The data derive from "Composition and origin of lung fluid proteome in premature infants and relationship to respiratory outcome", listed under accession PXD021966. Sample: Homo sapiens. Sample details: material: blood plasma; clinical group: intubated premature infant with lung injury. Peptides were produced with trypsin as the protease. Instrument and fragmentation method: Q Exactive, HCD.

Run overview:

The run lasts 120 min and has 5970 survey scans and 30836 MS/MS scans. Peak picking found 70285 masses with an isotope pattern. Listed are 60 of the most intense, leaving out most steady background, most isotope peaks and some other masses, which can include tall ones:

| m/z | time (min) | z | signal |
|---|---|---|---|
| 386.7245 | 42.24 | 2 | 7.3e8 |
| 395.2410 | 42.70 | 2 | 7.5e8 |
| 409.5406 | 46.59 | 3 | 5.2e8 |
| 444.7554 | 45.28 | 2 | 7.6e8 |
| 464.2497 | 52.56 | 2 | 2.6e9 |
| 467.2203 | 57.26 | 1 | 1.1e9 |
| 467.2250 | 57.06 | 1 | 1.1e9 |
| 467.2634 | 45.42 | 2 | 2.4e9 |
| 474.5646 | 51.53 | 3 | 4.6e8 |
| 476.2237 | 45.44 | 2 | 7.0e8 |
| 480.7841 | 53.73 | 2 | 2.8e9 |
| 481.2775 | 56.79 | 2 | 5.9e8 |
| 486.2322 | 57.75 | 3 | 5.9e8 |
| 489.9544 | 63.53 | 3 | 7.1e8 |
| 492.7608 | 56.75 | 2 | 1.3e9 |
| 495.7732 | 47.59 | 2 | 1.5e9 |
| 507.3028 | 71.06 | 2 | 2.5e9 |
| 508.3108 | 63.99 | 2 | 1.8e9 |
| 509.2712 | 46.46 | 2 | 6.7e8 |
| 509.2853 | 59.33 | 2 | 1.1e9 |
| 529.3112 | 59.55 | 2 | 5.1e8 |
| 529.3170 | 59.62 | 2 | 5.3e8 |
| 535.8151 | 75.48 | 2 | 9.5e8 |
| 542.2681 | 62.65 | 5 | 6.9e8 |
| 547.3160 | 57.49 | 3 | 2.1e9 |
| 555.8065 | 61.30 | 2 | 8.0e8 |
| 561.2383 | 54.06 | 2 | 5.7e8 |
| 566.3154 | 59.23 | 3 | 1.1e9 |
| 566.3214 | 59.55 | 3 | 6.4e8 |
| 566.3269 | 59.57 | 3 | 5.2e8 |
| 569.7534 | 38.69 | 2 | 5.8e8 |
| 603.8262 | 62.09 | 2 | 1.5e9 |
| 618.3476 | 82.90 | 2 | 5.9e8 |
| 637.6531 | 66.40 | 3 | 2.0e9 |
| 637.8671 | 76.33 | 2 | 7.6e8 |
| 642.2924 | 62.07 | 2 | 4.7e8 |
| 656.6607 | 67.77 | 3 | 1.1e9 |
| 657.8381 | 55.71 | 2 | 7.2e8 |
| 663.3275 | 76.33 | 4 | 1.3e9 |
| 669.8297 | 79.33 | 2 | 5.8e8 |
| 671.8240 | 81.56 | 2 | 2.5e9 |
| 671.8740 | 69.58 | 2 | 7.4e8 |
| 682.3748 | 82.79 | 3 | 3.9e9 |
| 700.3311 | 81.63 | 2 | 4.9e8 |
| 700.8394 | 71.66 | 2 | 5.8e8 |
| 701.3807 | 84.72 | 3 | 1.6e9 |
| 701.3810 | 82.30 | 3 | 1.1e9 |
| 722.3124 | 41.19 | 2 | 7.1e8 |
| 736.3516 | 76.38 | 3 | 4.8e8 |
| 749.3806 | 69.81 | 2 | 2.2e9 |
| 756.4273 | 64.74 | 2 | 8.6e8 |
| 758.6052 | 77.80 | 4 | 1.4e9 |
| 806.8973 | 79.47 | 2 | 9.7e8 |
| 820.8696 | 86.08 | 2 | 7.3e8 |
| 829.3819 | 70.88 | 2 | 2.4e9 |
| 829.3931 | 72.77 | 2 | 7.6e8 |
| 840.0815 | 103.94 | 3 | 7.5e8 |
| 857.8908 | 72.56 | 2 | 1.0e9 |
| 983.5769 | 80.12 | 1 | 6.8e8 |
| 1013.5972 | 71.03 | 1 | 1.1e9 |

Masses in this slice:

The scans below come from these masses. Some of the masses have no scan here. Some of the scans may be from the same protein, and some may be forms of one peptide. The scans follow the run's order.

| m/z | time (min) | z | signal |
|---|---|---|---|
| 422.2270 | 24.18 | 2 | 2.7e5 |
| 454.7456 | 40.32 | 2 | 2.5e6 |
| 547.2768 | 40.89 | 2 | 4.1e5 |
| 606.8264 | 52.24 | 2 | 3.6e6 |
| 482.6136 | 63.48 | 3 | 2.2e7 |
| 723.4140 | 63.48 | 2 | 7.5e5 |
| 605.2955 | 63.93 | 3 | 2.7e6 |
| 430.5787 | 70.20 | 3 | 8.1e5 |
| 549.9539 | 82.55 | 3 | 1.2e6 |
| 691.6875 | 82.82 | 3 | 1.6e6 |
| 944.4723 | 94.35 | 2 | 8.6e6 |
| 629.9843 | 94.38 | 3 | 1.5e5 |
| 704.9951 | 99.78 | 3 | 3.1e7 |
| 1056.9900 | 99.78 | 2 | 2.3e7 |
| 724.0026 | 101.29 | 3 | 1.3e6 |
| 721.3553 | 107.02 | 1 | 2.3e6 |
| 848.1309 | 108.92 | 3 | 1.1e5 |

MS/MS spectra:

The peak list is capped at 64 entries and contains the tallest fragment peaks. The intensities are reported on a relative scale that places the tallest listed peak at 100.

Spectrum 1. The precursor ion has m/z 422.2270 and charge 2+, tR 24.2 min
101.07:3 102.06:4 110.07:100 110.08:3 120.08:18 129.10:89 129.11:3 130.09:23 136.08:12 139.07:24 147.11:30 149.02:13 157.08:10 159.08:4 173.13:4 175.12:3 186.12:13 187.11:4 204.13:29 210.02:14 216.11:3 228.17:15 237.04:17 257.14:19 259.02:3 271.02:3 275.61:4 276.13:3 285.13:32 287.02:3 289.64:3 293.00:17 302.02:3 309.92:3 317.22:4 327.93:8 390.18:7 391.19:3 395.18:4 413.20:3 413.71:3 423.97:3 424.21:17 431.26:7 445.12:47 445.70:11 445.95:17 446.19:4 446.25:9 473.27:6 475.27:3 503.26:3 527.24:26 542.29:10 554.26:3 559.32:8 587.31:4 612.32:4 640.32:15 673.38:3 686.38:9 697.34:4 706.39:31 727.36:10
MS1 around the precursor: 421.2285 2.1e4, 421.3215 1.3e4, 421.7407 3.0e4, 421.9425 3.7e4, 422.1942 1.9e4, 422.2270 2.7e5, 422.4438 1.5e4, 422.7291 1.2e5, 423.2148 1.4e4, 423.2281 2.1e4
Proposed peptide: HFQNLGK [99%]
Source protein: Afamin (AFM, P43652)
Interpreted peaks: H immonium (110.07), y(1)-H2O (129.10), b(2) (285.13), y(6) (706.39), y(1) (147.11), y(2) (204.13), b(4) (527.24), y(1)-NH3 (130.09), a(2) (257.14), F immonium (120.08), b(5) (640.32), y(2)-H2O (186.12), y(5)-NH3 (542.29), y(5) (559.32), int FQN (390.18), y(4) (431.26), y(3) (317.22), b(3)-H2O (395.18), a(5) (612.32), b(6) (697.34), y(2)-NH3 (187.11), int FQ (276.13), int FQNL (503.26), p-NH3^2 (413.71), Q immonium (101.07), b(3) (413.20)

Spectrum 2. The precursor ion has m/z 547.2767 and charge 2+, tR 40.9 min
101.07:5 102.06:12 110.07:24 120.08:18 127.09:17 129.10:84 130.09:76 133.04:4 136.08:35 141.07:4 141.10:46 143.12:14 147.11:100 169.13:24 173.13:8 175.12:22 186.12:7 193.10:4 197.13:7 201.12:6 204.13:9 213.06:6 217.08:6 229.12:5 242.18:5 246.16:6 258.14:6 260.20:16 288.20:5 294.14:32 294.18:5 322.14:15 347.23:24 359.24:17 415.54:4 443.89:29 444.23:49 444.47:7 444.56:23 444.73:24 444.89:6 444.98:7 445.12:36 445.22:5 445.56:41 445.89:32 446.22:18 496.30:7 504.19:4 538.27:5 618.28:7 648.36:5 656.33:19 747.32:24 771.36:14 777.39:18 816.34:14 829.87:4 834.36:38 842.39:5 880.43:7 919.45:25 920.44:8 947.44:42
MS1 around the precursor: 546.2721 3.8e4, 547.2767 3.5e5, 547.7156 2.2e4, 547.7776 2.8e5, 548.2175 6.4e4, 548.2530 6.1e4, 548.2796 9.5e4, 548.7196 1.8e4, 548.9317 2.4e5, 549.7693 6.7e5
Proposed peptide: [+57.0215]-RPC[+57.0215]FESLK [80%] or other [20%]
Source protein: Afamin (AFM, P43652), if the peptide is right
Interpreted peaks: y(1) (147.11), y(1)-H2O (129.10), y(1)-NH3 (130.09), b(7) (947.44), b(6) (834.36), a(7) (919.45), y(3) (347.23), b(5) (747.32), F immonium (120.08), y(2) (260.20), b(6)-H2O (816.34), E immonium (102.06), y(7) (880.43), b(4) (618.28), p-H2O^2 (538.27), y(2)-H2O (242.18), C(cam) immonium (133.04)

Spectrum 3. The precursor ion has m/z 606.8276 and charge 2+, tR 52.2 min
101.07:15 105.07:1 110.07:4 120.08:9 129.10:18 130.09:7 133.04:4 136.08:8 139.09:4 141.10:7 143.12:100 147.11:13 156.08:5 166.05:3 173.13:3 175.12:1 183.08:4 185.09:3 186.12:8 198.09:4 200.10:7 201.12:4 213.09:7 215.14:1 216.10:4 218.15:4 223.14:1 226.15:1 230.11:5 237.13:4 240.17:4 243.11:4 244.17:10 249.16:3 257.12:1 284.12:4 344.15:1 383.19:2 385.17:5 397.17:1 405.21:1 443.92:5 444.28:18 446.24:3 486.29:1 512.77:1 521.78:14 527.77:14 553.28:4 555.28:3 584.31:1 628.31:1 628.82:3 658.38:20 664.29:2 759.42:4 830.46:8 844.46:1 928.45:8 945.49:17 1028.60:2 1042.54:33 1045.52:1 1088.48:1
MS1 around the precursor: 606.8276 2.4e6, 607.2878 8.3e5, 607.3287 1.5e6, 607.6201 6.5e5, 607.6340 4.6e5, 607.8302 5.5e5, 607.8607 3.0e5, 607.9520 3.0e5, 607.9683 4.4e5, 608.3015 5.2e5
Proposed peptide: [+57.0215]-LPDATPTELAK [85%] or other [15%]
Source protein: Vitamin D-binding protein (GC, P02774)
Interpreted peaks: a(1) (143.12), y(10) (1042.54), y(6) (658.38), y(1)-H2O (129.10), y(9) (945.49), y(10)^2 (521.78), y(1) (147.11), y(9)-NH3 (928.45), y(8) (830.46), y(1)-NH3 (130.09), int PD (213.09), int PDAT (385.17), int PDA (284.12), a(2) (240.17), y(2)-NH3 (201.12), y(7) (759.42), y(2) (218.15), b(5) (555.28), int PD-CO (185.09), b(3) (383.19), y(10)-H2O^2 (512.77)

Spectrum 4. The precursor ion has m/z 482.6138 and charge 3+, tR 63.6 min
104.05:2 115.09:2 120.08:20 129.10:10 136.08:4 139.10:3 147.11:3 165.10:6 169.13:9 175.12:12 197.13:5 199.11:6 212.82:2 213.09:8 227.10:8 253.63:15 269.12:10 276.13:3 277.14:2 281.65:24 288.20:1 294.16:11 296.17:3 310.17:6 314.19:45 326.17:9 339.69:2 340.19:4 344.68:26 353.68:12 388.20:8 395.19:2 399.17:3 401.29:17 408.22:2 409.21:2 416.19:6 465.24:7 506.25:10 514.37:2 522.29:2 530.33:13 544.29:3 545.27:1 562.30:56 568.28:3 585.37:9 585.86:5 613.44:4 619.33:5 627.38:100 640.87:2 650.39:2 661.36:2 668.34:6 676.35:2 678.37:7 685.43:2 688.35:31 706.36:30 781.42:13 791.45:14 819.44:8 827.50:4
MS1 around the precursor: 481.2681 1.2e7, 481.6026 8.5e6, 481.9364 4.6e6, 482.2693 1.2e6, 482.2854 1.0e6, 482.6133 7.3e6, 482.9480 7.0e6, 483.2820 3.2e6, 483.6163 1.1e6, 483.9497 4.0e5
Proposed peptide: RHPDLSIPELLR [99%]
Source protein: Afamin (AFM, P43652)
Interpreted peaks: y(5) (627.38), y(5)^2 (314.19), b(6)-H2O (688.35), b(6) (706.36), b(6)-H2O^2 (344.68), y(3) (401.29), b(4)^2 (253.63), a(7) (791.45), y(4) (530.33), y(1) (175.12), b(6)^2 (353.68), b(2) (294.16), b(4) (506.25), int PDL (326.17), int PD (213.09), int PE (227.10), b(7) (819.44), int PE-CO (199.11), b(5)^2 (310.17), b(5) (619.33), int IPE (340.19), y(7) (827.50), b(2)-NH3 (277.14), y(2) (288.20)
Probably mixed in: MKPVPDLVPGNFK, 3+, precursor 481.27. Ions: y(1) (147.11), y(3) (408.22), y(4) (465.24), y(5) (562.30), y(6) (661.36), b(6) (668.34), b(7) (781.42)

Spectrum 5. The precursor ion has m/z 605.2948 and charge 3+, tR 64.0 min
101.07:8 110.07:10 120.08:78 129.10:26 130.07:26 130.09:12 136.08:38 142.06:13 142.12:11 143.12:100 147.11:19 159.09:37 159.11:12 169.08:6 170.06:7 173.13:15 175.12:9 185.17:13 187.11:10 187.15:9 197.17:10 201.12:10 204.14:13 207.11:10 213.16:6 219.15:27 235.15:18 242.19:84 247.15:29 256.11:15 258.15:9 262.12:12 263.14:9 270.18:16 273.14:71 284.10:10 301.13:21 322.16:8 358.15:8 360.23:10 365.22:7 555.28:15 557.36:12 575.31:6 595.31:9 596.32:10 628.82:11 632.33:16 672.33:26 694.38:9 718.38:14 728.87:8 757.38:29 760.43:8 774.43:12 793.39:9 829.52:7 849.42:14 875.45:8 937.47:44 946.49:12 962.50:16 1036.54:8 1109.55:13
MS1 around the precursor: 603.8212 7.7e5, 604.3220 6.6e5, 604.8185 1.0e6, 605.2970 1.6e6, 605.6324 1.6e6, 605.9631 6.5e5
Proposed peptide: NWGLSFYADKPE[+57.0215]TTK [55%] or NWGLSFYADK[+57.0215]PETTK [15%] or other [30%]
The doubt is over which residue is modified.
Source protein: Alpha-1-acid glycoprotein 2 (ORM2, P19652), if the peptide is right
Interpreted peaks under the best match: F immonium (120.08), a(2) (273.14), Y immonium (136.08), W immonium (159.09), y(13)^2 (757.38), y(1)-H2O (129.10), y(11)^2 (672.33), b(2) (301.13), y(1) (147.11), y(5) (632.33), y(9)^2 (555.28), y(9) (1109.55), y(1)-NH3 (130.09), y(8) (946.49), y(10)^2 (628.82), b(2)-NH3 (284.10), int GLS (258.15), y(6) (760.43), y(12)^2 (728.87), b(3) (358.15), y(7) (875.45)

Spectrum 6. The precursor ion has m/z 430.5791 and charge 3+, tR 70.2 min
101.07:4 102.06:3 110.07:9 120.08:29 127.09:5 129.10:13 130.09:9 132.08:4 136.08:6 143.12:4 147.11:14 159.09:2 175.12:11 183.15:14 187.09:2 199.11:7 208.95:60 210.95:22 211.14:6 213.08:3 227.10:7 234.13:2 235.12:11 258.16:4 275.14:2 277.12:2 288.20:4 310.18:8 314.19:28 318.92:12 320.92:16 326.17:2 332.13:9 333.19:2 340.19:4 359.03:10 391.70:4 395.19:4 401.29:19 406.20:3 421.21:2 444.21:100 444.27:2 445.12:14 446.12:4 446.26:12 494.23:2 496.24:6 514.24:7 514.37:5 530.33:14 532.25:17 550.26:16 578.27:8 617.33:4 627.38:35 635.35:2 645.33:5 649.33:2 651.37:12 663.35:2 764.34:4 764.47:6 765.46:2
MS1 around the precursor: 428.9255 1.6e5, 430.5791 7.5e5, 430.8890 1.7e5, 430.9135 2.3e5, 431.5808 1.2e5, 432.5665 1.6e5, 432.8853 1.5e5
Against scan 4, this peptide measures about 156.10 Da lighter. Shared peaks include scan 4's y(1), y(2), y(3), y(4), y(5) and y(5)^2. Shifted by that mass: that scan's b(6) to 550.26 (b(5) here), b(7) to 663.35 (b(6) here).
Proposed peptide: HPDLSIPELLR [99%]
Source protein: Afamin (AFM, P43652)
Interpreted peaks: y(5) (627.38), y(5)^2 (314.19), y(3) (401.29), b(5)-H2O (532.25), b(5) (550.26), y(4) (530.33), y(1) (175.12), b(2) (235.12), H immonium (110.07), b(3)-H2O (332.13), b(6)-H2O (645.33), y(2) (288.20), int IPE (340.19), E immonium (102.06), b(6) (663.35), int PDL (326.17), a(6) (635.35)

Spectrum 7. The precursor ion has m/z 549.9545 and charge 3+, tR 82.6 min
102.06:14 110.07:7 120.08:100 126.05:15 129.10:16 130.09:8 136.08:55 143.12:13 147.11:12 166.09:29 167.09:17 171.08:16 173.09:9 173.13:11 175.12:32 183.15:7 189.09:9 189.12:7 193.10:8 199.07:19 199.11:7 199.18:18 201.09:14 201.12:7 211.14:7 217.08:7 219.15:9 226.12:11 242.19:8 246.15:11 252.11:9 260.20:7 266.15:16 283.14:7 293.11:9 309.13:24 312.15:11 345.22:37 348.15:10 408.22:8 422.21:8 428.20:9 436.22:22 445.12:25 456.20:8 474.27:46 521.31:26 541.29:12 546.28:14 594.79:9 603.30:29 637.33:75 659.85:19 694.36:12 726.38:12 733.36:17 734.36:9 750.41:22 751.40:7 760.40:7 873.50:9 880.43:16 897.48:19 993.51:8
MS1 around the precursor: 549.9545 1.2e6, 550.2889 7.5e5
Proposed peptide: no peptide assigned

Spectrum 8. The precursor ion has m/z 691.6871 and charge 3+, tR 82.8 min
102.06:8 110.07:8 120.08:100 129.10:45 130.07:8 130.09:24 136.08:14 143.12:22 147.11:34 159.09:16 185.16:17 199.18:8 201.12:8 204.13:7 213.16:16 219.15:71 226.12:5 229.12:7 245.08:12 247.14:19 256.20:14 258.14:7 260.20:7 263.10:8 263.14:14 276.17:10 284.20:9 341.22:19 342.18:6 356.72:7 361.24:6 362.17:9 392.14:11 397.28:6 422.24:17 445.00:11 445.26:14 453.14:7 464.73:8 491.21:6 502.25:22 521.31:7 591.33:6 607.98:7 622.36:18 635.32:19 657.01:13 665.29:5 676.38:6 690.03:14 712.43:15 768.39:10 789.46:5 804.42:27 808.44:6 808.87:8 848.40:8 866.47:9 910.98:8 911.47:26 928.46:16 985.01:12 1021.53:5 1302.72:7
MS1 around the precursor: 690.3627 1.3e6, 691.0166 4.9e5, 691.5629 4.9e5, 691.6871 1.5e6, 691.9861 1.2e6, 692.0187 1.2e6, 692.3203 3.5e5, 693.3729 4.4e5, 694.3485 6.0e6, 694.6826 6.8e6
Proposed peptide: KSD[+57.0215]VGFLPPFPTLDPEEK [30%] or other [70%]
Source protein: Afamin (AFM, P43652), if the peptide is right
Interpreted peaks: F immonium (120.08), y(1)-H2O (129.10), y(1) (147.11), b(7) (804.42), y(1)-NH3 (130.09), y(4) (502.25), y(11)^2 (635.32), y(8) (928.46), y(8)^2 (464.73), E immonium (102.06), y(2)-H2O (258.14), int PPF (342.18)

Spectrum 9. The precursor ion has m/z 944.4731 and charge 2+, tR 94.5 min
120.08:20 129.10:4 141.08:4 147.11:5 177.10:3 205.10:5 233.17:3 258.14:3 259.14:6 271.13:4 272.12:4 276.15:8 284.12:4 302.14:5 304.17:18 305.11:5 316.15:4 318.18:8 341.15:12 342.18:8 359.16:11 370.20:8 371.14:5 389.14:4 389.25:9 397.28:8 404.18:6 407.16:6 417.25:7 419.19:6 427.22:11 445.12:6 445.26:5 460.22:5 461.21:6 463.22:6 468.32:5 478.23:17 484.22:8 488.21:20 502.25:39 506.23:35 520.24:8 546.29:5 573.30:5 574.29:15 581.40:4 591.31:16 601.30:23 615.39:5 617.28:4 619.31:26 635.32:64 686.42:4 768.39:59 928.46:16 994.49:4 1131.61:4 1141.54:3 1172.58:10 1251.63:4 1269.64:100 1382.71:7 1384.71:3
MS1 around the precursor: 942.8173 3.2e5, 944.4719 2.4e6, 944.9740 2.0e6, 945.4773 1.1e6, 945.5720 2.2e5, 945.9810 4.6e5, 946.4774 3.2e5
Proposed peptide: SDVGFLPPFPTLDPEEK [99%]
Source protein: Afamin (AFM, P43652)
Interpreted peaks: y(11) (1269.64), y(11)^2 (635.32), y(4) (502.25), b(5) (506.23), b(6) (619.31), b(6)-H2O (601.30), F immonium (120.08), b(5)-H2O (488.21), int VGF (304.17), a(5) (478.23), y(8) (928.46), a(6) (591.31), b(4)-H2O (341.15), b(4) (359.16), int PTLD (427.22), y(10) (1172.58), int GFL (318.18), y(2) (276.15), int PPF (342.18), int VGFL (417.25), y(12) (1382.71), int DVGF (419.19), y(1) (147.11), b(3) (302.14), int GF (205.10), y(1)-H2O (129.10), y(11)-H2O (1251.63), int DVG (272.12), b(3)-H2O (284.12), y(5) (617.28), int GF-CO (177.10), y(2)-H2O (258.14)

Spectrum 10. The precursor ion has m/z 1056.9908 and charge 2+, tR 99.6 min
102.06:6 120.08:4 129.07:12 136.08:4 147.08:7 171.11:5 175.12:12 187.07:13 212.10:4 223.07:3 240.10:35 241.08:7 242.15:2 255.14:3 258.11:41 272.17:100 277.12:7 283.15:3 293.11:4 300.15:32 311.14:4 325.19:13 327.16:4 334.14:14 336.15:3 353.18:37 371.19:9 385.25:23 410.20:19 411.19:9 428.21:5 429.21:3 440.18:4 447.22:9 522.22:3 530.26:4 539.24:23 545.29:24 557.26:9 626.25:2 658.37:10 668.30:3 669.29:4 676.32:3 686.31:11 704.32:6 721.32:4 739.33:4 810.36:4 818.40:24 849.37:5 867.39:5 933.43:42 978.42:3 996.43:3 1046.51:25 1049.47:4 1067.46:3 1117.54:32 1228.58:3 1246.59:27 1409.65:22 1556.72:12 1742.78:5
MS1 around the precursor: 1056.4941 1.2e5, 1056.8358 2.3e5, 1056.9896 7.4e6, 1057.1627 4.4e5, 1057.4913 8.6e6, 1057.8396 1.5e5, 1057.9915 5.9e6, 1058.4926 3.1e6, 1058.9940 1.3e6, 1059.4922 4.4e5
Proposed peptide: EQLGEFYEALDC[+57.0215]LC[+57.0215]IPR [99%]
Source protein: Alpha-1-acid glycoprotein 2 (ORM2, P19652)
Interpreted peaks: y(2) (272.17), y(7) (933.43), b(2) (258.11), b(3)-H2O (353.18), b(2)-H2O (240.10), int LGE (300.15), y(9) (1117.54), y(10) (1246.59), y(8) (1046.51), y(6) (818.40), y(4) (545.29), b(5)-H2O (539.24), y(3) (385.25), y(11) (1409.65), b(4)-H2O (410.20), int GEF (334.14), int GE (187.07), y(1) (175.12), y(12) (1556.72), b(6)-H2O (686.31), y(5) (658.37), b(3) (371.19), b(4)-NH3 (411.19), int LGEF (447.22), b(5) (557.26), int EF (277.12), b(2)-NH3 (241.08), a(1) (102.06), b(6) (704.32), b(7) (867.39), y(14) (1742.78), int LG (171.11), b(4) (428.21), b(7)-H2O (849.37), F immonium (120.08), Y immonium (136.08), int YE (293.11), int EFY (440.18), int FY (311.14), y(2)-NH3 (255.14), y(10)-H2O (1228.58), int FY-CO (283.15), b(9) (1067.46), b(8)-H2O (978.42), a(6) (676.32), b(8) (996.43), int QL (242.15)

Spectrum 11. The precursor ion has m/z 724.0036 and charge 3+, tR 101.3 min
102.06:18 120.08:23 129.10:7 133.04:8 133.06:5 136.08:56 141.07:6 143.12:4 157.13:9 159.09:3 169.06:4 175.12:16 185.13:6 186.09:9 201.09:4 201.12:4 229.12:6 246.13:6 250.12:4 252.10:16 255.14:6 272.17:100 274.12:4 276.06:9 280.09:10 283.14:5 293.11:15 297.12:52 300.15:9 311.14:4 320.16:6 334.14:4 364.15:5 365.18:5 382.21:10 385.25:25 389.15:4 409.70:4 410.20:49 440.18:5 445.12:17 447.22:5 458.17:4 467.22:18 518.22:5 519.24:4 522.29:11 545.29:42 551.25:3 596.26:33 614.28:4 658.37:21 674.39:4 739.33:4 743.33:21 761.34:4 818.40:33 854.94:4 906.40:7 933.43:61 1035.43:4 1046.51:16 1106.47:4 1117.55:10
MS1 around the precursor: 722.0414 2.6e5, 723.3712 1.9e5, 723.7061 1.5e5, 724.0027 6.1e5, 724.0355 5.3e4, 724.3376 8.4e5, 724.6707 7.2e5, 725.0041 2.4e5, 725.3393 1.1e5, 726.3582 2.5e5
Compared with scan 10, the neutral mass is about 57.02 Da heavier. Shared peaks include that scan's y(2), y(3), y(4), y(5), y(6), y(7), y(8) and y(9). Shifted by that mass: scan 10's b(5) to 614.28, b(6) to 761.34.
Proposed peptide: E[+57.0215]QLGEFYEALDC[+57.0215]LC[+57.0215]IPR [60%] or [+57.0215]-EQLGEFYEALDC[+57.0215]LC[+57.0215]IPR [10%] or other [30%]
The doubt is over which residue is modified.
Source protein: Alpha-1-acid glycoprotein 2 (ORM2, P19652), if the peptide is right
Interpreted peaks under the best match: y(2) (272.17), y(7) (933.43), Y immonium (136.08), b(2)-H2O (297.12), b(3)-H2O (410.20), y(4) (545.29), b(5)-H2O (596.26), y(6) (818.40), y(3) (385.25), F immonium (120.08), y(5) (658.37), b(6)-H2O (743.33), E immonium (102.06), y(1) (175.12), y(8) (1046.51), int YE (293.11), y(9) (1117.55), int LGE (300.15), int AL-CO (157.13), int DC[+57.0215] (276.06), C(cam) immonium (133.04), b(7)-H2O (906.40), int LD (229.12), y(2)-NH3 (255.14), int AL (185.13), int C[+57.0215]L-CO (246.13), int FY-CO (283.14), int EFY (440.18), int LGEF (447.22), int YEA (364.15), b(9)-H2O (1106.47), int LDC[+57.0215] (389.15), b(6) (761.34), int C[+57.0215]L (274.12), int GEF (334.14), int EA (201.09), b(8)-H2O (1035.43), b(5) (614.28), int FY (311.14), int LD-CO (201.12), y(6)^2 (409.70)

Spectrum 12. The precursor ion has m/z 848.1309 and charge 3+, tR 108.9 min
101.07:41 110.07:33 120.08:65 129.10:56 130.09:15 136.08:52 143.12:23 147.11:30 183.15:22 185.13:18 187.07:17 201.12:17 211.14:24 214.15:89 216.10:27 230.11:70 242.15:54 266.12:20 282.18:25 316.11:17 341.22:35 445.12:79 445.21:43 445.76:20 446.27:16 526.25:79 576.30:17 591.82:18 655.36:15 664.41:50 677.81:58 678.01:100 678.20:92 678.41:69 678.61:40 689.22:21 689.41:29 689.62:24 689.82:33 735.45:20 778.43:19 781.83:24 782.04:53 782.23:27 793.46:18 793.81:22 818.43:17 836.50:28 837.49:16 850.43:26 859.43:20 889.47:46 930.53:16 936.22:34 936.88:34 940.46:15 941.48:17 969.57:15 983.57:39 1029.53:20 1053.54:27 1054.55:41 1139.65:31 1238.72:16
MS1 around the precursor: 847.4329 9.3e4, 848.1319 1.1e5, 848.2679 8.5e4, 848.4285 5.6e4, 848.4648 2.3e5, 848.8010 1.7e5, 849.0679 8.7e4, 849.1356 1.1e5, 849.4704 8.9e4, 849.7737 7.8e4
Proposed peptide: [+57.0215]-RNPFVFAPTLLTVAVHFEEVAK [30%] or other [70%]
Source protein: Afamin (AFM, P43652), if the peptide is right
Interpreted peaks: F immonium (120.08), y(1)-H2O (129.10), b(7) (889.47), H immonium (110.07), y(1) (147.11), y(7) (859.43), y(9) (1029.53), b(10)-H2O^2 (591.82), y(8)-NH3 (941.48), y(2)-NH3 (201.12), b(6) (818.43), y(1)-NH3 (130.09)

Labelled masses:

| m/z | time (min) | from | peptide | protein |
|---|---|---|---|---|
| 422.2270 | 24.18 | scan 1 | HFQNLGK | AFM |
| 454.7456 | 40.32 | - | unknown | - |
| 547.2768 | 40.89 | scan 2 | [+57.0215]-RPC[+57.0215]FESLK (uncertain) | AFM, if the peptide is right |
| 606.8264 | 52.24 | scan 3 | [+57.0215]-LPDATPTELAK | GC |
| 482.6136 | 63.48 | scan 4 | RHPDLSIPELLR | AFM |
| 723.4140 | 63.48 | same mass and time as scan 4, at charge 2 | RHPDLSIPELLR | AFM |
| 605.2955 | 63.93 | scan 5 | NWGLSFYADKPE[+57.0215]TTK (uncertain) | ORM2, if the peptide is right |
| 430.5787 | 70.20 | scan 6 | HPDLSIPELLR | AFM |
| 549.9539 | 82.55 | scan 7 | unknown | - |
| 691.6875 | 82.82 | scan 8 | KSD[+57.0215]VGFLPPFPTLDPEEK (only a guess) | AFM, if the peptide is right |
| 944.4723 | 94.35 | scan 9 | SDVGFLPPFPTLDPEEK | AFM |
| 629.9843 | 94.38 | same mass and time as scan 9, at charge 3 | SDVGFLPPFPTLDPEEK | AFM |
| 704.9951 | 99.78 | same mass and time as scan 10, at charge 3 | EQLGEFYEALDC[+57.0215]LC[+57.0215]IPR | ORM2 |
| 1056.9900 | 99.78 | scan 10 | EQLGEFYEALDC[+57.0215]LC[+57.0215]IPR | ORM2 |
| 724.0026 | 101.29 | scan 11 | E[+57.0215]QLGEFYEALDC[+57.0215]LC[+57.0215]IPR (uncertain) | ORM2, if the peptide is right |
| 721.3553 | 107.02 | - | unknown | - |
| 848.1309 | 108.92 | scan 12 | [+57.0215]-RNPFVFAPTLLTVAVHFEEVAK (only a guess) | AFM, if the peptide is right |

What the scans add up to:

- Scans 1, 4, 6 and 9: 4 peptides of Afamin (AFM, P43652). These scans cover residues 131-147, 361-372 and 418-424 of its 599 residues. Scans 2, 8 and 12 may belong here too.